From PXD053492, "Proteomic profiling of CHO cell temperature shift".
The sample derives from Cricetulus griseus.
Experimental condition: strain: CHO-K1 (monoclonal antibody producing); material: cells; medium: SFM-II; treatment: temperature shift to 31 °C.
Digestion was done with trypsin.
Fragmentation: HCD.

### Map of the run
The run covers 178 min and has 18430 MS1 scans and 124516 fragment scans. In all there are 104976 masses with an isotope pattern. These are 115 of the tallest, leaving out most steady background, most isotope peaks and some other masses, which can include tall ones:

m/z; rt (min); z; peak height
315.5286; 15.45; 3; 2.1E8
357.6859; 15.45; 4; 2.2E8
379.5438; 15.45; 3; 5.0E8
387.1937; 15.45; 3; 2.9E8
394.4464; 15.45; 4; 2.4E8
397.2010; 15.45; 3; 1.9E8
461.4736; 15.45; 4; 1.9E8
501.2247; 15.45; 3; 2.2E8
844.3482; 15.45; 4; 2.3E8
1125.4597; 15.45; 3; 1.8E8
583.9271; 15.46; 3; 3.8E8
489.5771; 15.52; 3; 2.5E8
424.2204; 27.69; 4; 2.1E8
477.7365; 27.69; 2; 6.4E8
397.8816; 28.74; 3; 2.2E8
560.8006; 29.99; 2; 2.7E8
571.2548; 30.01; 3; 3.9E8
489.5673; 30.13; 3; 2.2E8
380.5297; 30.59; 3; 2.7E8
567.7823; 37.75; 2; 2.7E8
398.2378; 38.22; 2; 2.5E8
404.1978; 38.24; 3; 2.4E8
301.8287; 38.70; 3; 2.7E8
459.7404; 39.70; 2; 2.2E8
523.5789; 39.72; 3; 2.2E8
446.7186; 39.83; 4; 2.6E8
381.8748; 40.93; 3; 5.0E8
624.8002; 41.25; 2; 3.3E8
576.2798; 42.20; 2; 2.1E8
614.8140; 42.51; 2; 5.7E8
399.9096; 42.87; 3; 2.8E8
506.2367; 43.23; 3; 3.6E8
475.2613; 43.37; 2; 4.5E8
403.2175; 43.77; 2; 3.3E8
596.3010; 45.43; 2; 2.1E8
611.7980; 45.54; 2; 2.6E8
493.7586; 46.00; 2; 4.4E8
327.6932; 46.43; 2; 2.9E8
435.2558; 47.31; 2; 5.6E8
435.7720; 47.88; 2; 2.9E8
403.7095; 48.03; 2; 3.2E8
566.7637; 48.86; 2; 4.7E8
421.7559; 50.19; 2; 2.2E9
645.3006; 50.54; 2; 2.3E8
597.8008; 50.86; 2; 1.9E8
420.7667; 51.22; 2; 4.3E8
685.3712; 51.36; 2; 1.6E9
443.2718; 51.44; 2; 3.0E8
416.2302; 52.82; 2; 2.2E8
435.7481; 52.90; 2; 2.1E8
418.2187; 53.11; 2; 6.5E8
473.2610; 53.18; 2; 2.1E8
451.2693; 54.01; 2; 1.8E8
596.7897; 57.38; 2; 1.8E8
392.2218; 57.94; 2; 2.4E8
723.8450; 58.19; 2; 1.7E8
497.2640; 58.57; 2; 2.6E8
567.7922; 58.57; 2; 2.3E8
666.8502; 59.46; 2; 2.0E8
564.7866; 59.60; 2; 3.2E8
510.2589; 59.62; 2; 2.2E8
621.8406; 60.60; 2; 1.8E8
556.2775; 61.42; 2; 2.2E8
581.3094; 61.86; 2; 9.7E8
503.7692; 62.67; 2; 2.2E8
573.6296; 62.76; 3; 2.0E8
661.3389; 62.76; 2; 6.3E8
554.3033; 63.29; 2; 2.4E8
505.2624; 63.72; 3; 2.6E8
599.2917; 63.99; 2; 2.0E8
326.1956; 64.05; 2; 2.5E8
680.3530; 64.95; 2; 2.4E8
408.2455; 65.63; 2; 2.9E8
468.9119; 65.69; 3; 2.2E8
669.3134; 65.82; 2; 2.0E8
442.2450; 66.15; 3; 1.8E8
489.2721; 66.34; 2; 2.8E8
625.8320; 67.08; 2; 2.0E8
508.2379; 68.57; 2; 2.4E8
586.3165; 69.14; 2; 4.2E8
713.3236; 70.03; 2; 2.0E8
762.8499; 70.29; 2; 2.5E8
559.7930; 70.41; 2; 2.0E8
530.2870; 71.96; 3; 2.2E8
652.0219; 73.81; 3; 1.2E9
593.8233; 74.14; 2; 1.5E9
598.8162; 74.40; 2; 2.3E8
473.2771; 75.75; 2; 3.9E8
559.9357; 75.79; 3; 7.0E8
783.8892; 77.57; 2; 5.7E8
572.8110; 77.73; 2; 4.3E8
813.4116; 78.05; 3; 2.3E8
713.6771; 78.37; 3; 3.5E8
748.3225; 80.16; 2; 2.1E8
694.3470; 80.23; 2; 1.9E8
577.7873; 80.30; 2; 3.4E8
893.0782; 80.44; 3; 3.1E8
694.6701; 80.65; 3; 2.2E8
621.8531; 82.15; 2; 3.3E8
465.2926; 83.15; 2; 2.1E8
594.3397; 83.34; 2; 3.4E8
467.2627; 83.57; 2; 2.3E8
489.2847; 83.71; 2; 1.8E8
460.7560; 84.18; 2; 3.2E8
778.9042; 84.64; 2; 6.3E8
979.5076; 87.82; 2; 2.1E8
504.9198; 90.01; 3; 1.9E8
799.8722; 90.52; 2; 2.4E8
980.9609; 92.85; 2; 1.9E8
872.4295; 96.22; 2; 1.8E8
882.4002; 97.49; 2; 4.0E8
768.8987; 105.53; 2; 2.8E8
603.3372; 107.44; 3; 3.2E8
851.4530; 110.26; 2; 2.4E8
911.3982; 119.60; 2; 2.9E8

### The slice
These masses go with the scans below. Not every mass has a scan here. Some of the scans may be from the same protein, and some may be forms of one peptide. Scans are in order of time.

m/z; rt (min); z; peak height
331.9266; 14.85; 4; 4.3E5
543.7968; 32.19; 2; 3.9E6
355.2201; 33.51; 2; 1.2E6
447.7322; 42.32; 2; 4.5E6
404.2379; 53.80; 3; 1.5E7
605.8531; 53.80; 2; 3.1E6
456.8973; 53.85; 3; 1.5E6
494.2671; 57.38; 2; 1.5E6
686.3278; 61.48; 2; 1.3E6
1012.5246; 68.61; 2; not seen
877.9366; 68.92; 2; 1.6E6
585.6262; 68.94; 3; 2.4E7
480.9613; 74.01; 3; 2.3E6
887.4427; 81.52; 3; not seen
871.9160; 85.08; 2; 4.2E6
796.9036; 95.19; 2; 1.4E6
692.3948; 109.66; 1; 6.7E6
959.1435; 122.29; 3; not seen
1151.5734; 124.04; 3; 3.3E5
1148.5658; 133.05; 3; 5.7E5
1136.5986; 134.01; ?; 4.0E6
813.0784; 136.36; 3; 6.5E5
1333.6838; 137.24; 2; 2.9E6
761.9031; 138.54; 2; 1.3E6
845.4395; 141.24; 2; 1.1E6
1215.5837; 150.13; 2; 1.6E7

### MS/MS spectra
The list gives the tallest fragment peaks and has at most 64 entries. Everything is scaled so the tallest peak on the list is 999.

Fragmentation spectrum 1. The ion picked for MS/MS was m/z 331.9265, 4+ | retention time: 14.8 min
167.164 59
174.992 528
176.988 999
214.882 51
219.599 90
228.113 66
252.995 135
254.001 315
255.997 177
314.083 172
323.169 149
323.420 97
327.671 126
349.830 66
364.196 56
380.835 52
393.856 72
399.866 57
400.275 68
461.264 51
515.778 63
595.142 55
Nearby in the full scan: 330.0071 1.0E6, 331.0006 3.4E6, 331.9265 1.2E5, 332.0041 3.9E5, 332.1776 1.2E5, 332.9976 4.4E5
Proposed peptide: unidentified

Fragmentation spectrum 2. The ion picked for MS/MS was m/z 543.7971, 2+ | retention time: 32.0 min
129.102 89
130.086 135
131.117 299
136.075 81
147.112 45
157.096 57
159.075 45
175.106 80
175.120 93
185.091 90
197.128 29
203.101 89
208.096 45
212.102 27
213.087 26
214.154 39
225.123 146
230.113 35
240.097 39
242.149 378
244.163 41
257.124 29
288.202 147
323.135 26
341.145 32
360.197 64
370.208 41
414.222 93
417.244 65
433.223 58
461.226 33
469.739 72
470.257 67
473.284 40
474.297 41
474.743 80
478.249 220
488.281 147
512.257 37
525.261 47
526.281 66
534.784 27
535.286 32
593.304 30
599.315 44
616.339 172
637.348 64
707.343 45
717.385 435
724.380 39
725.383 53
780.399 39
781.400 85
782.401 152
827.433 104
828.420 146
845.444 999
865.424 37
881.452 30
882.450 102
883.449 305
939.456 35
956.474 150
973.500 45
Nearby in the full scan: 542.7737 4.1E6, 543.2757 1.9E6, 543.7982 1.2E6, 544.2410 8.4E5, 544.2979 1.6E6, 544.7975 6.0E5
Proposed peptide: LQQTQAELR
Probability correct: 99%
From: Valine--tRNA ligase (Vars1, A0A8C2LJF8)
Matched peaks: 175.120 (y1), 212.102 (int(QT-H2O)), 214.154 (a2), 225.123 (b2-NH3), 230.113 (int(QT)), 242.149 (b2), 257.124 (int(QQ)), 288.202 (y2), 370.208 (b3), 414.222 (y7-H2O++), 417.244 (y3), 478.249 (y8-H2O++), 488.281 (y4), 535.286 (p-NH3++), 599.315 (b5), 616.339 (y5), 717.385 (y6), 827.433 (y7-H2O), 828.420 (y7-NH3), 845.444 (y7), 956.474 (y8-NH3), 973.500 (y8)

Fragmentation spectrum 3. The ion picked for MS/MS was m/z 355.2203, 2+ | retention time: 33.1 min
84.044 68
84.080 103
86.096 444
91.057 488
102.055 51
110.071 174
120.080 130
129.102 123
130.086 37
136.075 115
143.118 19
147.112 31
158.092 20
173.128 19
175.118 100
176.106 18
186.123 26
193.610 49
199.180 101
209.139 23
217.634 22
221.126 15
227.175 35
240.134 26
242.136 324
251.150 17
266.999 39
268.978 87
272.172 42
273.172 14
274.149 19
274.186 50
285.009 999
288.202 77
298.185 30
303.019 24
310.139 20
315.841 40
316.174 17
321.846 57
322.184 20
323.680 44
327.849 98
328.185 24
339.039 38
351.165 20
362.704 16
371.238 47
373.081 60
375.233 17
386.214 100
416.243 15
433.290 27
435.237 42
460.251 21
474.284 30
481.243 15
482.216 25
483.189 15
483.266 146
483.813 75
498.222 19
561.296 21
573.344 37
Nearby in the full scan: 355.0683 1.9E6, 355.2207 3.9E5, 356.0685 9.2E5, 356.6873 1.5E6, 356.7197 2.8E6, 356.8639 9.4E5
Proposed peptide: LLPPGGR
Probability correct: 55%
From: Calmodulin 1 (Calm1, A0A8C2M4W3), if the peptide is right
Matched peaks: 86.096 (immonium L/I), 158.092 (y1-NH3), 175.118 (y1), 193.610 (y4++), 199.180 (a2), 227.175 (b2), 242.136 (y5++), 386.214 (y4), 483.266 (y5)

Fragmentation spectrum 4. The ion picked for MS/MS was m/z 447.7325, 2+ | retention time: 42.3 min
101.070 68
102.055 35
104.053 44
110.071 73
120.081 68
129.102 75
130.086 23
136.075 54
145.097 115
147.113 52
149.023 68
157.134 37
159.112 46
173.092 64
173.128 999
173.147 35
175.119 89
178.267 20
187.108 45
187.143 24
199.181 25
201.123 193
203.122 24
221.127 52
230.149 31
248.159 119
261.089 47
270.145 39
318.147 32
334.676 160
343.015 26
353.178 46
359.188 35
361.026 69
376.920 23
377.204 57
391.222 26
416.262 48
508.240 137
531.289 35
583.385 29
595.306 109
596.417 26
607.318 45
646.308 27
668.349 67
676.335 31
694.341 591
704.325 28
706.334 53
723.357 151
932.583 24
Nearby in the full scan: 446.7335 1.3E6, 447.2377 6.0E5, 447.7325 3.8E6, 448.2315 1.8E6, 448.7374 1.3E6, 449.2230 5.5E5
Proposed peptide: SLSVMETK
Probability correct: 99%
From: Alanine--tRNA ligase (Aars1, G3IG23)
Matched peaks: 102.055 (immonium E), 104.053 (immonium M), 129.102 (y1-H2O), 130.086 (y1-NH3), 147.113 (y1), 159.112 (int(SV-CO)), 173.128 (a2), 187.108 (int(SV)), 201.123 (b2), 230.149 (y2-H2O), 248.159 (y2), 261.089 (int(ME)), 270.145 (b3-H2O), 318.147 (int(SVM)), 359.188 (y3-H2O), 377.204 (y3), 508.240 (y4), 607.318 (y5), 676.335 (y6-H2O), 694.341 (y6)

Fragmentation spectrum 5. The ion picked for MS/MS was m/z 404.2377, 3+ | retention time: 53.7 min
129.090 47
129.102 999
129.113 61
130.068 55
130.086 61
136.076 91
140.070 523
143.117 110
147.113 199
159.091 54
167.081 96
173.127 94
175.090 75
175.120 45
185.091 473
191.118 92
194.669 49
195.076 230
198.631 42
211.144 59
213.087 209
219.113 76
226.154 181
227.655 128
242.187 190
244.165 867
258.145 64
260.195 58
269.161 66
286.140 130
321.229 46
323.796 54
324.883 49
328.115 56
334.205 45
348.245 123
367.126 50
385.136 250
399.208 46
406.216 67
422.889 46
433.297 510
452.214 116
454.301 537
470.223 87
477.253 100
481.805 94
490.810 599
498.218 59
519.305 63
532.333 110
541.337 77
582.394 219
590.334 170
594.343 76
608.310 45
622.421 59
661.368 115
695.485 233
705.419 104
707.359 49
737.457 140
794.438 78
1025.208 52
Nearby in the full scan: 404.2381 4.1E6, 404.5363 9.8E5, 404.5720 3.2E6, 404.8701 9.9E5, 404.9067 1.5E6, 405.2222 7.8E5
Proposed peptide: ETDGLLKPLPK
Probability correct: 99%
From: Alanine--tRNA ligase (Aars1, G3IG23)
Matched peaks: 129.102 (y1-H2O), 130.086 (y1-NH3), 147.113 (y1), 211.144 (int(PL)), 213.087 (b2-H2O), 226.154 (y2-H2O), 227.655 (y4++), 242.187 (int(LK)), 244.165 (y2), 286.140 (int(DGL)), 328.115 (b3-H2O), 348.245 (y6++), 385.136 (b4-H2O), 433.297 (y8++), 454.301 (y4), 481.805 (y9-H2O++), 490.810 (y9++), 498.218 (b5-H2O), 532.333 (y10-H2O++), 541.337 (y10++), 582.394 (y5), 695.485 (y6)

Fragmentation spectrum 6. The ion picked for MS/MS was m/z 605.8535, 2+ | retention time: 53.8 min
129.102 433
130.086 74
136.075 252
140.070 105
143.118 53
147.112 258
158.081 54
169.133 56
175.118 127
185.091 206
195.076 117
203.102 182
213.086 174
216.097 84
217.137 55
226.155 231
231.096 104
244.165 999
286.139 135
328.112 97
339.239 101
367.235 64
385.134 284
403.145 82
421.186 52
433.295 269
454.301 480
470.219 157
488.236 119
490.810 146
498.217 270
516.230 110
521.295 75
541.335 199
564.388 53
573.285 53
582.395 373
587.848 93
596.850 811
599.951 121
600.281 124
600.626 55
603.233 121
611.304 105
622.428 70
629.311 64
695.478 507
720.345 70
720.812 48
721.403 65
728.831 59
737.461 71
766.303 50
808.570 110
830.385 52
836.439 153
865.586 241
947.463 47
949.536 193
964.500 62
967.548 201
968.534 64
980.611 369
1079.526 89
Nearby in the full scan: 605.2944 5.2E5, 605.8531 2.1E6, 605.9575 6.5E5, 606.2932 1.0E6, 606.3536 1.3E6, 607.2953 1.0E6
The same neutral mass as scan 5, at another charge and at about the same time. Recurring here: scan 5's y1, y2, y4, y5, y6, y8++, y9++ and y10++.
Proposed peptide: ETDGLLKPLPK
Probability correct: 99%
From: Alanine--tRNA ligase (Aars1, G3IG23)
Matched peaks: 129.102 (y1-H2O), 130.086 (y1-NH3), 147.112 (y1), 203.102 (a2), 213.086 (b2-H2O), 226.155 (y2-H2O), 231.096 (b2), 244.165 (y2), 286.139 (int(DGL)), 328.112 (b3-H2O), 339.239 (y3-H2O), 385.134 (b4-H2O), 403.145 (b4), 433.295 (y8++), 454.301 (y4), 488.236 (a5), 490.810 (y9++), 498.217 (b5-H2O), 516.230 (b5), 541.335 (y10++), 582.395 (y5), 596.850 (p-H2O++), 611.304 (b6-H2O), 629.311 (b6), 695.478 (y6), 808.570 (y7), 836.439 (b8-H2O), 865.586 (y8), 949.536 (b9-H2O), 967.548 (b9), 980.611 (y9)

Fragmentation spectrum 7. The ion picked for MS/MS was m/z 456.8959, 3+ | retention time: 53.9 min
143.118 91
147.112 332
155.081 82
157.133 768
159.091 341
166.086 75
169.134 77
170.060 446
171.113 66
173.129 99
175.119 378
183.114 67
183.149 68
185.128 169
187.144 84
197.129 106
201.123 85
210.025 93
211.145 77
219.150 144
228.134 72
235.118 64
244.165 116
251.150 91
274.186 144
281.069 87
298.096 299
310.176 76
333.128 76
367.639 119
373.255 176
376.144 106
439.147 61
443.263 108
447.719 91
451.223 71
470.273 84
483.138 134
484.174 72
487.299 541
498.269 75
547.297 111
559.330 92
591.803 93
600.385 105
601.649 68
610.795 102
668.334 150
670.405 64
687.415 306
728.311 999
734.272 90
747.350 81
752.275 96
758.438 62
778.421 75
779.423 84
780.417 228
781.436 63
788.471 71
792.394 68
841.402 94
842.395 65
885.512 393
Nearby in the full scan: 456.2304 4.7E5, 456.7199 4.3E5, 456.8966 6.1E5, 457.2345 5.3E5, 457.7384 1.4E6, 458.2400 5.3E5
Proposed peptide: WC(cam)HPTSLNVVR
Probability correct: 99%
From: Translation initiation factor eIF2B subunit epsilon (A0A8C2LPW1)
Matched peaks: 159.091 (immonium W), 175.119 (y1), 274.186 (y2), 373.255 (y3), 443.263 (y8++), 451.223 (p-NH3+++), 470.273 (y4-NH3), 484.174 (b3), 487.299 (y4), 591.803 (y10++), 600.385 (y5), 687.415 (y6), 788.471 (y7), 885.512 (y8)

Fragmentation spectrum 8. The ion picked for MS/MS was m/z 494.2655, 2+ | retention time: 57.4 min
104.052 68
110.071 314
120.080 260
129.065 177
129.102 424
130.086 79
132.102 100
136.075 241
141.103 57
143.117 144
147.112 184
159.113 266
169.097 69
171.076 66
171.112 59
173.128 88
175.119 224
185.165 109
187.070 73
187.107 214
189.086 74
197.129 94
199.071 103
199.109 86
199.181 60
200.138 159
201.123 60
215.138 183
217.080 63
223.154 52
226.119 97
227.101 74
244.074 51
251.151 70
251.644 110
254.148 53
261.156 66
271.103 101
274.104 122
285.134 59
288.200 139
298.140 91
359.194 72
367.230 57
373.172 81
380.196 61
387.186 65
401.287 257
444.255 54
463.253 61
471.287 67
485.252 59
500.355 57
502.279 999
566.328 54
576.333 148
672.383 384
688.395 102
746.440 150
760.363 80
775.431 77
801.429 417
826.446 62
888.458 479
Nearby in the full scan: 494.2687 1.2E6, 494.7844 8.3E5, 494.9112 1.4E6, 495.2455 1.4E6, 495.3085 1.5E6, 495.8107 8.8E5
Proposed peptide: VSEGIPVMR
Probability correct: 99%
From: CD109 antigen (Cd109, G3HH37)
Matched peaks: 104.052 (immonium M), 159.113 (a2), 169.097 (b2-H2O), 175.119 (y1), 187.107 (b2), 251.644 (y4++), 274.104 (int(SEG)), 298.140 (b3-H2O), 367.230 (int(GIPV)), 373.172 (b4), 387.186 (int(SEGI)), 485.252 (y4-NH3), 502.279 (y4), 672.383 (y6), 801.429 (y7), 888.458 (y8)

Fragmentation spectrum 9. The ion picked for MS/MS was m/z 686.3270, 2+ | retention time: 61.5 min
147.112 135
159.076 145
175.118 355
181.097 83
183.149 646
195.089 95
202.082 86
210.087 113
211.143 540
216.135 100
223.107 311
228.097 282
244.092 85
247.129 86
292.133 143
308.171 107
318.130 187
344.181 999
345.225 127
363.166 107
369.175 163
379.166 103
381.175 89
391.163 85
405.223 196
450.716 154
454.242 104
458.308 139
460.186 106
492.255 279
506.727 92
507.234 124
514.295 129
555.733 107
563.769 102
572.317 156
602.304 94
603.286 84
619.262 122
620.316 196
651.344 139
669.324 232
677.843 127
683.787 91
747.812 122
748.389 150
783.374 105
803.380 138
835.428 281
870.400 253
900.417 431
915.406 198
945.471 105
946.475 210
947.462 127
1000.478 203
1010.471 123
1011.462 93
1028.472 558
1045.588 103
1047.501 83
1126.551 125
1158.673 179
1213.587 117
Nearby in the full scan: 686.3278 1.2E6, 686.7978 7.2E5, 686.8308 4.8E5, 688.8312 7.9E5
Proposed peptide: GTSYQSPHGIPID
Probability correct: 99%
From: RuvB-like helicase (I79_016646, G3HZY1)
Matched peaks: 159.076 (b2), 228.097 (b3-H2O), 247.129 (y2), 308.171 (int(HGI)), 344.181 (y3), 391.163 (b4-H2O), 405.223 (int(PHGI)), 514.295 (y5), 563.769 (y10++), 651.344 (y6), 748.389 (y7), 835.428 (y8), 915.406 (b9), 945.471 (y9-H2O), 946.475 (y9-NH3), 1000.478 (a10), 1010.471 (b10-H2O), 1011.462 (b10-NH3), 1028.472 (b10), 1126.551 (y10), 1213.587 (y11)

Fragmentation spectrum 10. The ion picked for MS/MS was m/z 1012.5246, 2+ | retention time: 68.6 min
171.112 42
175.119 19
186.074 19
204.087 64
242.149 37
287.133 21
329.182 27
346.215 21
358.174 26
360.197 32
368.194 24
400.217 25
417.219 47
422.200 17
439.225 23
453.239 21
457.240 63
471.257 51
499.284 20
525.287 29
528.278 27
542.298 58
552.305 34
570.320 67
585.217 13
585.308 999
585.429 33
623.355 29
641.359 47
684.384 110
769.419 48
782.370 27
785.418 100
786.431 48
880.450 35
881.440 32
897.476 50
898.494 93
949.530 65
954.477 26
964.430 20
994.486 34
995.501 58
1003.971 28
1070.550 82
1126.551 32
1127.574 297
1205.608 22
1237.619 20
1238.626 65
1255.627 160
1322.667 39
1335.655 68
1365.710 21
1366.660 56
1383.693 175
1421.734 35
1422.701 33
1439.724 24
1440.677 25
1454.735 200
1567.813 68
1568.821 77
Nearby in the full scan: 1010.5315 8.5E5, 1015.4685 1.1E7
Proposed peptide: VAASQLAQQGGDLTVPAGGQR
Probability correct: 99%
From: Arfaptin-1 isoform X1 (Arfip1, A0A9J7F6V8)
Matched peaks: 171.112 (b2), 175.119 (y1), 242.149 (b3), 287.133 (int(ASQ)), 329.182 (b4), 360.197 (y3), 400.217 (int(ASQL)), 417.219 (y4), 439.225 (b5-H2O), 457.240 (b5), 552.305 (b6-H2O), 570.320 (b6), 585.308 (y6), 623.355 (b7-H2O), 641.359 (b7), 684.384 (y7), 769.419 (b8), 785.418 (y8), 880.450 (b9-NH3), 897.476 (b9), 898.494 (y9), 954.477 (y20-NH3++), 994.486 (b11-NH3), 1070.550 (y11), 1126.551 (b12), 1127.574 (y12), 1237.619 (y13-H2O), 1238.626 (y13-NH3), 1255.627 (y13), 1322.667 (b14-H2O), 1366.660 (y14-NH3), 1383.693 (y14), 1421.734 (b15-H2O), 1422.701 (b15-NH3), 1439.724 (b15), 1454.735 (y15), 1567.813 (y16), 1568.821 (y16 iso1)

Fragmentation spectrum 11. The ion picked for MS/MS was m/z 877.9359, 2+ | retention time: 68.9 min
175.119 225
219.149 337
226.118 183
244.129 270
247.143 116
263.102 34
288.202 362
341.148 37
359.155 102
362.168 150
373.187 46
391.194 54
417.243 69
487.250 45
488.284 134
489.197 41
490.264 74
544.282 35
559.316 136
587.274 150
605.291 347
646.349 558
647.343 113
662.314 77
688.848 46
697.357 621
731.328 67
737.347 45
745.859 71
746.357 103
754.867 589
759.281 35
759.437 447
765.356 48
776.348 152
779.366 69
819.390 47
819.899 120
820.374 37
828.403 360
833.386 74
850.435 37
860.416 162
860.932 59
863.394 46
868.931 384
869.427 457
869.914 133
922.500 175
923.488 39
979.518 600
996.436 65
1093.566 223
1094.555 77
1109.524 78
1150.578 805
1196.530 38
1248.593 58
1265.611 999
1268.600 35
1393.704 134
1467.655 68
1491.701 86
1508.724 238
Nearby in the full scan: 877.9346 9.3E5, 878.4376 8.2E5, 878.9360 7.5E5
Proposed peptide: VFDKDGNGYISAAELR
Probability correct: 99%
From: Calmodulin 1 (Calm1, A0A8C2M4W3)
Matched peaks: 175.119 (y1), 219.149 (a2), 244.129 (int(DK)), 247.143 (b2), 263.102 (int(FD)), 288.202 (y2), 359.155 (int(DKD)), 362.168 (b3), 391.194 (int(FDK)), 417.243 (y3), 488.284 (y4), 490.264 (b4), 559.316 (y5), 587.274 (b5-H2O), 605.291 (b5), 646.349 (y6), 662.314 (b6), 688.848 (y13-NH3++), 697.357 (y13++), 745.859 (y14-H2O++), 746.357 (y14-NH3++), 754.867 (y14++), 759.437 (y7), 776.348 (b7), 819.390 (y15-H2O++), 819.899 (y15-NH3++), 828.403 (y15++), 833.386 (b8), 868.931 (p-H2O++), 869.427 (p-NH3++), 922.500 (y8), 979.518 (y9), 996.436 (b9), 1093.566 (y10), 1109.524 (b10), 1150.578 (y11), 1248.593 (y12-NH3), 1265.611 (y12), 1393.704 (y13), 1467.655 (b14), 1491.701 (y14-NH3), 1508.724 (y14)

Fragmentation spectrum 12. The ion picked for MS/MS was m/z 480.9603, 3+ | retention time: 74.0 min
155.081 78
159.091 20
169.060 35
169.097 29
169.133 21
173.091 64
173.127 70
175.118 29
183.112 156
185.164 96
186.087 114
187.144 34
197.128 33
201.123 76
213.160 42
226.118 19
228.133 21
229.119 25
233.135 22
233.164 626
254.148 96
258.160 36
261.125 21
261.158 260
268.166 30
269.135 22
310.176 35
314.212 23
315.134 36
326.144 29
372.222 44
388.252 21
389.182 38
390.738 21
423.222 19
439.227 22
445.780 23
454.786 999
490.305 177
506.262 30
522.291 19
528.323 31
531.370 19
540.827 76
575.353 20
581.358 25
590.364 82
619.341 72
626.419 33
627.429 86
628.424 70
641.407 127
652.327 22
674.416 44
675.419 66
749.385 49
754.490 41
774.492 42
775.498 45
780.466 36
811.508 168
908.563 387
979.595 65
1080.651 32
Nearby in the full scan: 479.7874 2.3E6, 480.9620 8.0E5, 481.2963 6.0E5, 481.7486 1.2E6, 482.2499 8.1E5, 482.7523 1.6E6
Proposed peptide: FLVTAPGIIRPGAK with an M+1 precursor
Probability correct: 99%
From: CD109 antigen (Cd109, G3HH37)
Matched peaks: 155.081 (int(PG)), 169.097 (int(AP)), 173.091 (int(TA)), 185.164 (int(LV-CO)), 201.123 (y2-NH3), 213.160 (int(LV)), 226.118 (int(APG)), 233.164 (a2), 261.158 (b2), 268.166 (int(PGI)), 372.222 (y4), 454.786 (y9++), 490.305 (y10++), 528.323 (y5), 540.827 (y11++), 581.358 (y12-H2O++), 590.364 (y12++), 641.407 (y6), 754.490 (y7), 811.508 (y8), 908.563 (y9), 979.595 (y10), 1080.651 (y11)

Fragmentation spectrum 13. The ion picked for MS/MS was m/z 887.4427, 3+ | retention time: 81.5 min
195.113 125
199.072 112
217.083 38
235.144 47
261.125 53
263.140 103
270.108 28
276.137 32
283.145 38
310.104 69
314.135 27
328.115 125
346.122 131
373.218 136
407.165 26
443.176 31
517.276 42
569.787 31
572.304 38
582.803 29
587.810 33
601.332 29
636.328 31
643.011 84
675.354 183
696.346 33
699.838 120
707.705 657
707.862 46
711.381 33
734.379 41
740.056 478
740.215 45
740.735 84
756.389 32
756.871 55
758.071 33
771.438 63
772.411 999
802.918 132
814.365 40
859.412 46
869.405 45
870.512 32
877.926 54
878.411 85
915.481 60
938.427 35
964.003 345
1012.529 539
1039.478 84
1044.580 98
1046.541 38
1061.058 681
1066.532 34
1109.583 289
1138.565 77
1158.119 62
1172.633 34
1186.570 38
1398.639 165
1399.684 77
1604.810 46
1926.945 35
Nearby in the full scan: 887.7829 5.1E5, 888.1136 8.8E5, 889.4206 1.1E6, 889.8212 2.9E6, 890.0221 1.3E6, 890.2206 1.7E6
Proposed peptide: (ac)-SSEPPPPPPQPPTHQSSVGLLDTPR
Probability correct: 99%
From: Calcium-regulated heat stable protein 1 (H671_7g18768, A0A061HW36)
Matched peaks: 195.113 (int(PP)), 199.072 (b2-H2O), 217.083 (b2), 314.135 (int(SEP)), 328.115 (b3-H2O), 346.122 (b3), 373.218 (y3), 443.176 (b4), 517.276 (int(PPPPQ)), 601.332 (y5), 771.438 (y7), 772.411 (y22+++), 802.918 (y15++), 870.512 (y8), 915.481 (y17++), 964.003 (y18++), 1012.529 (y19++), 1039.478 (b10-NH3), 1044.580 (y10), 1061.058 (y20++), 1109.583 (y21++), 1158.119 (y22++), 1172.633 (y11), 1186.570 (b23-NH3++), 1604.810 (y15)

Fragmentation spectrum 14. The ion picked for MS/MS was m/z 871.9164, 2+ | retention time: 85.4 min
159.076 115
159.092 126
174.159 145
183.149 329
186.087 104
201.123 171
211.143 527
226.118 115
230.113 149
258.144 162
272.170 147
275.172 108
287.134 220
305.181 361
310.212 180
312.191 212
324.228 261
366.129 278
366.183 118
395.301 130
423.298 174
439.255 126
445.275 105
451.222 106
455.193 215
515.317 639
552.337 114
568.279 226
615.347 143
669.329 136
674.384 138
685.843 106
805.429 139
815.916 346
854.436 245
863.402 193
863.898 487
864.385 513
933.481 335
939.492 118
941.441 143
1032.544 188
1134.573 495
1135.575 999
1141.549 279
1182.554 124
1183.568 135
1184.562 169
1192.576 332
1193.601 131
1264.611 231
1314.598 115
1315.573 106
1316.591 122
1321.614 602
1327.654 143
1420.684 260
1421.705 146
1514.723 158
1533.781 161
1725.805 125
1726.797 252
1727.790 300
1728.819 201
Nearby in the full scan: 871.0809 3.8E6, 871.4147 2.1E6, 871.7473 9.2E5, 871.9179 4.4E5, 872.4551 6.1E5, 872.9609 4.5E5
Proposed peptide: TQDASVSIVDYYEPR
Probability correct: 90%
From: CD109 antigen (Cd109, G3HH37)
Matched peaks: 230.113 (b2), 272.170 (y2), 863.402 (p-NH3++), 941.441 (y7), 1141.549 (y9), 1327.654 (y11)
Further peaks fit a co-eluting peptide: LPLVEC(cam)VQMTQAVQK, charge 2, m/z 872.46; its peaks: 211.143 (b2), 275.172 (y2), 324.228 (b3), 423.298 (b4), 445.275 (y4), 552.337 (b5), 674.384 (y6), 933.481 (y8), 939.492 (b8), 1032.544 (y9), 1192.576 (y10), 1321.614 (y11), 1420.684 (y12), 1533.781 (y13)

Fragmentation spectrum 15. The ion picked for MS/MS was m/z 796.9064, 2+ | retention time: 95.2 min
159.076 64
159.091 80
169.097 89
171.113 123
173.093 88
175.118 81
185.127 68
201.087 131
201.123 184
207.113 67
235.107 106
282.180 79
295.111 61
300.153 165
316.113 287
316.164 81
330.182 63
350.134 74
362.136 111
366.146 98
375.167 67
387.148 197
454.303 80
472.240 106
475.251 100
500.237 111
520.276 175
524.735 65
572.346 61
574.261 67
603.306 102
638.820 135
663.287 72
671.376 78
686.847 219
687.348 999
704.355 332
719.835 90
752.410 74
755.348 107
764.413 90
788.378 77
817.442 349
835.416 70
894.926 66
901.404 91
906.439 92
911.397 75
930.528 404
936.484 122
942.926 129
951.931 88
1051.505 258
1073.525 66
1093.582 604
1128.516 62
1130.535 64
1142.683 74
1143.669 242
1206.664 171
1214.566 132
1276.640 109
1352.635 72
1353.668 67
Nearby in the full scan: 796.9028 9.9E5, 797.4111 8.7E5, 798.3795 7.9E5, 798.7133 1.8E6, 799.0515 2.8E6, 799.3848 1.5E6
Proposed peptide: AEDALYLLTQQAEK
Probability correct: 99%
From: CD109 antigen (Cd109, G3HH37)
Matched peaks: 173.093 (a2), 201.087 (b2), 300.153 (int(DAL)), 316.113 (b3), 387.148 (b4), 472.240 (a5), 475.251 (y4), 500.237 (b5), 603.306 (y5), 663.287 (b6), 704.355 (y6), 817.442 (y7), 930.528 (y8), 1093.582 (y9), 1206.664 (y10)

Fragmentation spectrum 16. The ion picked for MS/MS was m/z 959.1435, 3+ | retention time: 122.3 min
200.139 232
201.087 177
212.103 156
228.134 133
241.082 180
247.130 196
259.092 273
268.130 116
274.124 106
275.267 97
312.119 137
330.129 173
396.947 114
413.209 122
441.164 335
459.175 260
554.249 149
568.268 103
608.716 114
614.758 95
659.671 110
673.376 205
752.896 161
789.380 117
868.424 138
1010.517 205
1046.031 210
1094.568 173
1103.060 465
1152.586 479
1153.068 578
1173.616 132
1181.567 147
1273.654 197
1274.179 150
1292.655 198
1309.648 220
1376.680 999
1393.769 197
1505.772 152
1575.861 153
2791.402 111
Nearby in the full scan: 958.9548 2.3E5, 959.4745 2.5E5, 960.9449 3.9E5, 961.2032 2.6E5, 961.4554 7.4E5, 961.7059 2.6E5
Proposed peptide: EAEEIVNAMIEAAKPVYTQDCPLAAAK
Probability correct: 90%
From: Alanine--tRNA ligase (Aars1, G3IG23)
Matched peaks: 200.139 (y2-H2O), 201.087 (b2), 241.082 (int(EE-H2O)), 259.092 (int(EE)), 312.119 (b3-H2O), 330.129 (b3), 441.164 (b4-H2O), 459.175 (b4), 554.249 (b5-H2O), 673.376 (y7), 752.896 (y14++), 1010.517 (y19++), 1046.031 (y20++), 1103.060 (y21++), 1152.586 (y22++), 1273.654 (y24++), 1376.680 (y13)

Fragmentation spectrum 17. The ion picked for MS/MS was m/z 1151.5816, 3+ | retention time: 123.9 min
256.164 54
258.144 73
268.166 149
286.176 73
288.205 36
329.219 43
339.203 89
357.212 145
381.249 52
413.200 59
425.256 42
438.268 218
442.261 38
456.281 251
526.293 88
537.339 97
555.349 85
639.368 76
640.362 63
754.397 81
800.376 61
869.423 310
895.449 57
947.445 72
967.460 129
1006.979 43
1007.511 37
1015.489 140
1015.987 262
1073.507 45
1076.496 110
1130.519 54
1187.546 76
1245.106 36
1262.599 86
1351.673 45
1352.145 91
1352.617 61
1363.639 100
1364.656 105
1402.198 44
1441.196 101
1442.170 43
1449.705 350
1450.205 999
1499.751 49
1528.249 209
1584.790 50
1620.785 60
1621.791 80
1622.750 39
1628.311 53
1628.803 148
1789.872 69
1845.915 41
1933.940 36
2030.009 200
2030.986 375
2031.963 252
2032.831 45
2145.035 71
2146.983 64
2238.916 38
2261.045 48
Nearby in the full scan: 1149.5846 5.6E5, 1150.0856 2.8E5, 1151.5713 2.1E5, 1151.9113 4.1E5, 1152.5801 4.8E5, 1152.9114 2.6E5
Proposed peptide: VVSIGVPVSELLDDPSGPAGSLTSVEFC(cam)GGTHLR
Probability correct: 90%
From: Alanine--tRNA ligase (Aars1, G3IG23)
Matched peaks: 258.144 (int(SIG)), 268.166 (b3-H2O), 286.176 (b3), 288.205 (y2), 357.212 (int(VSIG)), 381.249 (b4-H2O), 425.256 (y3), 438.268 (b5-H2O), 456.281 (b5), 537.339 (b6-H2O), 555.349 (b6), 639.368 (int(PVSELL)), 640.362 (y6), 800.376 (y7), 947.445 (y8), 1006.979 (y20-NH3++), 1015.489 (y20++), 1015.987 (y20++ iso1), 1076.496 (y9), 1130.519 (y22++), 1262.599 (y11), 1363.639 (y12), 1441.196 (y28-NH3++), 1449.705 (y28++), 1450.205 (y28++ iso1), 1620.785 (y15), 1621.791 (y15 iso1), 1845.915 (y18), 2030.009 (y20), 2145.035 (y21)

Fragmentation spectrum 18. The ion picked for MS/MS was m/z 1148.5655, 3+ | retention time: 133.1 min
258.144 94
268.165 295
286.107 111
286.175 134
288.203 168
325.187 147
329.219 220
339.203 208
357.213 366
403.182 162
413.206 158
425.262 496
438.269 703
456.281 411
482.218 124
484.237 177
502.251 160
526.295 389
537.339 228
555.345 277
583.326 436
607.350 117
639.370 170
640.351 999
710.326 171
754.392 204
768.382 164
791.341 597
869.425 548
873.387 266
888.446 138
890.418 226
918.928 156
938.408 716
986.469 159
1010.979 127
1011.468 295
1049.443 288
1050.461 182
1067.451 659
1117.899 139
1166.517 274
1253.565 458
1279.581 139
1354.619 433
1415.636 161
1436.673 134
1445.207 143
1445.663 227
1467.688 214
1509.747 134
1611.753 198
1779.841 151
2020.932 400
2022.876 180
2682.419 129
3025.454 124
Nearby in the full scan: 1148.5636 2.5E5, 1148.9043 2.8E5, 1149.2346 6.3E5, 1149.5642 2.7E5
Relative to scan 17, the neutral mass is about 9.05 Da lighter. Shared peaks include scan 17's b3, b5, b6, y2, y3 and y6. Shifted by that mass: that scan's y7 to 791.341, y8 to 938.408, y9 to 1067.451, y11 to 1253.565, y12 to 1354.619.
Proposed peptide: VVSIGVPVSELLDDPSGPAGSLTSVEFC(triox)GGTHLR
Probability correct: 90%
From: Alanine--tRNA ligase (Aars1, G3IG23)
Matched peaks: 258.144 (int(SIG)), 268.165 (b3-H2O), 286.175 (b3), 288.203 (y2), 357.213 (int(VSIG)), 425.262 (y3), 438.269 (b5-H2O), 456.281 (b5), 537.339 (b6-H2O), 555.345 (b6), 583.326 (y5), 639.370 (int(PVSELL)), 640.351 (y6), 791.341 (y7), 890.418 (y17++), 918.928 (y18++), 938.408 (y8), 1010.979 (y20++), 1049.443 (y9-H2O), 1067.451 (y9), 1166.517 (y10), 1253.565 (y11), 1354.619 (y12), 1436.673 (y28-NH3++), 1445.207 (y28++), 1467.688 (y13), 1611.753 (y15), 1779.841 (y17), 2020.932 (y20)

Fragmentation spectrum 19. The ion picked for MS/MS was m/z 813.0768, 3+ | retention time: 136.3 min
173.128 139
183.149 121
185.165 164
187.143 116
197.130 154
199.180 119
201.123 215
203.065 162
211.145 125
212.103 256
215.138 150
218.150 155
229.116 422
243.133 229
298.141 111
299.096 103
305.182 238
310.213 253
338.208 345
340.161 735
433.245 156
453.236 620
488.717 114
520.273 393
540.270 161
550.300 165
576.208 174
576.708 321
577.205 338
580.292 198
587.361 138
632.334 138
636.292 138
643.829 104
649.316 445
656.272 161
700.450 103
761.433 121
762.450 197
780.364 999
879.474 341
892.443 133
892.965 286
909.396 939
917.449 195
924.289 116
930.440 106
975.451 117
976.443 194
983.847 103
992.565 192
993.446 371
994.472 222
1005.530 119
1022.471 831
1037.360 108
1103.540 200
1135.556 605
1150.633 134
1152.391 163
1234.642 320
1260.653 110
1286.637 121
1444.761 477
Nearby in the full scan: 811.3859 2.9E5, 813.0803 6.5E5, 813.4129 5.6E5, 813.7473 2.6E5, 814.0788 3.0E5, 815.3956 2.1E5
Proposed peptide: (pyro)-QLIDSNPNQPLVILEMESGASAK
Probability correct: 99%
From: Alanine--tRNA ligase (Aars1, G3IG23)
Matched peaks: 183.149 (int(PL-CO)), 197.130 (a2), 201.123 (y2-NH3), 203.065 (int(DS)), 211.145 (int(PL)), 212.103 (int(NP)), 215.138 (int(LE-CO)), 218.150 (y2), 243.133 (int(LE)), 305.182 (y3), 310.213 (a3), 338.208 (b3), 340.161 (int(PNQ)), 433.245 (y5), 453.236 (b4), 520.273 (y6), 540.270 (b5), 550.300 (int(PNQPL)), 636.292 (b6-H2O), 649.316 (y7), 780.364 (y8), 909.396 (y9), 975.451 (b9-H2O), 976.443 (b9-NH3), 993.446 (b9), 1022.471 (y10), 1135.556 (y11), 1234.642 (y12), 1444.761 (y14)

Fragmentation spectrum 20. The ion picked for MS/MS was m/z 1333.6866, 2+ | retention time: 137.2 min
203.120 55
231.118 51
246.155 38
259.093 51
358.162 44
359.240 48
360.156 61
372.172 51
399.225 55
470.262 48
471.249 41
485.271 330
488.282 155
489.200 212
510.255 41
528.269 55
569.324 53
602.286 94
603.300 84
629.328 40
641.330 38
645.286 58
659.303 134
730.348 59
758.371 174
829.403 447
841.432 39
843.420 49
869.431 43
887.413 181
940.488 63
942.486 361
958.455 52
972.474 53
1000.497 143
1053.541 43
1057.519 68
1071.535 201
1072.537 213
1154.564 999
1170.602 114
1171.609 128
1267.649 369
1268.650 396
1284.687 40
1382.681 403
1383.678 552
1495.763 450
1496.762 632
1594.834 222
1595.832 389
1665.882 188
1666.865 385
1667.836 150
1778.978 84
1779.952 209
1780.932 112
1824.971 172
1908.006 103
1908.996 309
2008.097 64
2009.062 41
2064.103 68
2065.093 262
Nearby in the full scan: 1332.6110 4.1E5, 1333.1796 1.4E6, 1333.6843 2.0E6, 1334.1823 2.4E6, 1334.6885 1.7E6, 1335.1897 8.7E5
Proposed peptide: no reliable match
Seems to contain ions of: MVEEIGVELAVLDLPDLPEDELAR, charge 2, m/z 1333.19; its peaks: 231.118 (b2), 246.155 (y2), 359.240 (y3), 360.156 (b3), 488.282 (y4), 489.200 (b4), 602.286 (b5), 659.303 (b6), 758.371 (b7), 829.403 (y7), 887.413 (b8), 942.486 (y8), 1000.497 (b9), 1057.519 (y9), 1071.535 (b10), 1154.564 (y10), 1170.602 (b11), 1267.649 (y11), 1382.681 (y12), 1495.763 (y13), 1594.834 (y14), 1908.006 (y17)

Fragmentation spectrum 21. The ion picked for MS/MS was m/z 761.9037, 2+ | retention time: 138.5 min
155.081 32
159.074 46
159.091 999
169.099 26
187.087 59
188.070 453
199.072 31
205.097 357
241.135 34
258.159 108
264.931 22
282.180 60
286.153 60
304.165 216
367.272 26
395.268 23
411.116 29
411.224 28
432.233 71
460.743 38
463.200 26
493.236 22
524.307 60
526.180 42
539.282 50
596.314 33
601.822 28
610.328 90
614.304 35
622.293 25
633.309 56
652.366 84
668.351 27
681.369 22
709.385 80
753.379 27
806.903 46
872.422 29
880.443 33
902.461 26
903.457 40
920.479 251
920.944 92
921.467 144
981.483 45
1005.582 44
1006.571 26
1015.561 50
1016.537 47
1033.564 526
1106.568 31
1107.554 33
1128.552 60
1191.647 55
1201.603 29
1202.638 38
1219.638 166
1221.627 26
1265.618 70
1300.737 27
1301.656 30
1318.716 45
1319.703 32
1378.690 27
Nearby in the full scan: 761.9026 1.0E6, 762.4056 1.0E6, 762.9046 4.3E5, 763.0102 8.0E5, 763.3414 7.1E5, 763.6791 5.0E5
Proposed peptide: LPALEQGPGGLWVW
Probability correct: 98%
From: Valine--tRNA ligase (Vars1, A0A8C2LJF8)
Matched peaks: 155.081 (int(GP)), 159.091 (immonium W), 187.087 (y1-H2O), 205.097 (y1), 282.180 (b3), 286.153 (y2-H2O), 304.165 (y2), 367.272 (a4), 395.268 (b4), 411.224 (int(PALE)), 524.307 (b5), 539.282 (int(PALEQ)), 652.366 (b6), 709.385 (b7), 902.461 (b10-H2O), 903.457 (b10-NH3), 920.479 (b10), 1015.561 (b11-H2O), 1016.537 (b11-NH3), 1033.564 (b11), 1128.552 (y10), 1191.647 (a12), 1219.638 (b12), 1318.716 (b13)

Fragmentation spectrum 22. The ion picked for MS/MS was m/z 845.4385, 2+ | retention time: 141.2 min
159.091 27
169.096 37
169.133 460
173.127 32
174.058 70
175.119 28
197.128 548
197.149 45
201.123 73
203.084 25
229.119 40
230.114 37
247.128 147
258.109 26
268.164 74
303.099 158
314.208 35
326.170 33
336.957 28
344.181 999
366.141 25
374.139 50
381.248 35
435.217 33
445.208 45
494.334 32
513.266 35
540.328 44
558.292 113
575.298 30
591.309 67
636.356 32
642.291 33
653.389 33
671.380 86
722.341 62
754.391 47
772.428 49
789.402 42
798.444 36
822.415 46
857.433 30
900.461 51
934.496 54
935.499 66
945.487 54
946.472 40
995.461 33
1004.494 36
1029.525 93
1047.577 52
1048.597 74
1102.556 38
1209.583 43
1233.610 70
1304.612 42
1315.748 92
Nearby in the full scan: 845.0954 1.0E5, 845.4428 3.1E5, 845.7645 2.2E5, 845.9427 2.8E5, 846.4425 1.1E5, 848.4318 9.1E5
Proposed peptide: MALELLTQEFGIPVE
Probability correct: 99%
From: Alanine--tRNA ligase (Aars1, G3IG23)
Matched peaks: 203.084 (b2), 229.119 (y2-H2O), 247.128 (y2), 268.164 (int(GIP)), 326.170 (y3-H2O), 344.181 (y3), 445.208 (b4), 558.292 (b5), 671.380 (b6), 772.428 (b7), 1029.525 (b9), 1233.610 (b11)

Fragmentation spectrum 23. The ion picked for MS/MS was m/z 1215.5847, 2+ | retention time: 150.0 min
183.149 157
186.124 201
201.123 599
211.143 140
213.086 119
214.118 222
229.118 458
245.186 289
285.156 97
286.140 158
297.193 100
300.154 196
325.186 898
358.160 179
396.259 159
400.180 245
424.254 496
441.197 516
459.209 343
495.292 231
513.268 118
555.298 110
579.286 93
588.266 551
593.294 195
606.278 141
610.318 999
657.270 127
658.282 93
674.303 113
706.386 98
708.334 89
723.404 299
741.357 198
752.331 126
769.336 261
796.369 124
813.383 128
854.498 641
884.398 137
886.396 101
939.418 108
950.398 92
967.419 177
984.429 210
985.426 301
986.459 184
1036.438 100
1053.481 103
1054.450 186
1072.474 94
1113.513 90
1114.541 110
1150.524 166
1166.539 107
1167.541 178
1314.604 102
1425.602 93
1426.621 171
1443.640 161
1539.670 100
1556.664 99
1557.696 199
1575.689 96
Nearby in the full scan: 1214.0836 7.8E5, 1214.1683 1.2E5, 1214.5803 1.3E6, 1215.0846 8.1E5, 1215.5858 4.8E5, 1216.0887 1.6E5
Proposed peptide: unidentified

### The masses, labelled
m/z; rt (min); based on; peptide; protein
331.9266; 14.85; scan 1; no label; -
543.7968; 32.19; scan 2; LQQTQAELR; Vars1
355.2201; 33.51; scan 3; LLPPGGR (uncertain); Calm1, if the peptide is right
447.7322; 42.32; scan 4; SLSVMETK; Aars1
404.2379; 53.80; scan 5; ETDGLLKPLPK; Aars1
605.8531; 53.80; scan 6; ETDGLLKPLPK; Aars1
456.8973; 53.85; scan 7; WC(cam)HPTSLNVVR; Translation initiation factor eIF2B subunit epsilon (A0A8C2LPW1)
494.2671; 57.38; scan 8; VSEGIPVMR; Cd109
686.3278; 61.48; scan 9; GTSYQSPHGIPID; RuvB-like helicase (G3HZY1)
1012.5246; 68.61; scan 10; VAASQLAQQGGDLTVPAGGQR; Arfip1
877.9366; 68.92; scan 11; VFDKDGNGYISAAELR; Calm1
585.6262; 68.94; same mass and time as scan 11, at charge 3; VFDKDGNGYISAAELR; Calm1
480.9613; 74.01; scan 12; FLVTAPGIIRPGAK with an M+1 precursor; Cd109
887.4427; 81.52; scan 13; (ac)-SSEPPPPPPQPPTHQSSVGLLDTPR; Calcium-regulated heat stable protein 1 (A0A061HW36)
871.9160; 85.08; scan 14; TQDASVSIVDYYEPR; Cd109
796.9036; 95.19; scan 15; AEDALYLLTQQAEK; Cd109
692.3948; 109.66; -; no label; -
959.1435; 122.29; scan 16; EAEEIVNAMIEAAKPVYTQDCPLAAAK; Aars1
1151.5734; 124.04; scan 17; VVSIGVPVSELLDDPSGPAGSLTSVEFC(cam)GGTHLR; Aars1
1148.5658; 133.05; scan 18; VVSIGVPVSELLDDPSGPAGSLTSVEFC(triox)GGTHLR; Aars1
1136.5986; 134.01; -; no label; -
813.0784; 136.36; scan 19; (pyro)-QLIDSNPNQPLVILEMESGASAK; Aars1
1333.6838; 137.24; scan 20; no label; -
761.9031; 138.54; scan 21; LPALEQGPGGLWVW; Vars1
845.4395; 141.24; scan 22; MALELLTQEFGIPVE; Aars1
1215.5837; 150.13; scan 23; no label; -

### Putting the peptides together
- Scans 2 and 21: 2 peptides of Valine--tRNA ligase (Vars1, A0A8C2LJF8). These scans cover residues 57-70 and 1252-1260 of its 1273 residues.
- Scans 4, 5, 6, 16, 17, 18, 19 and 22: 6 peptides of Alanine--tRNA ligase (Aars1, G3IG23). These scans cover residues 117-131, 225-235, 651-677, 696-729, 773-780 and 847-869 of its 968 residues.
- Scans 8, 12, 14 and 15: 4 peptides of CD109 antigen (Cd109, G3HH37). These scans cover residues 27-40, 1103-1116, 1156-1164 and 1373-1387 of its 1443 residues.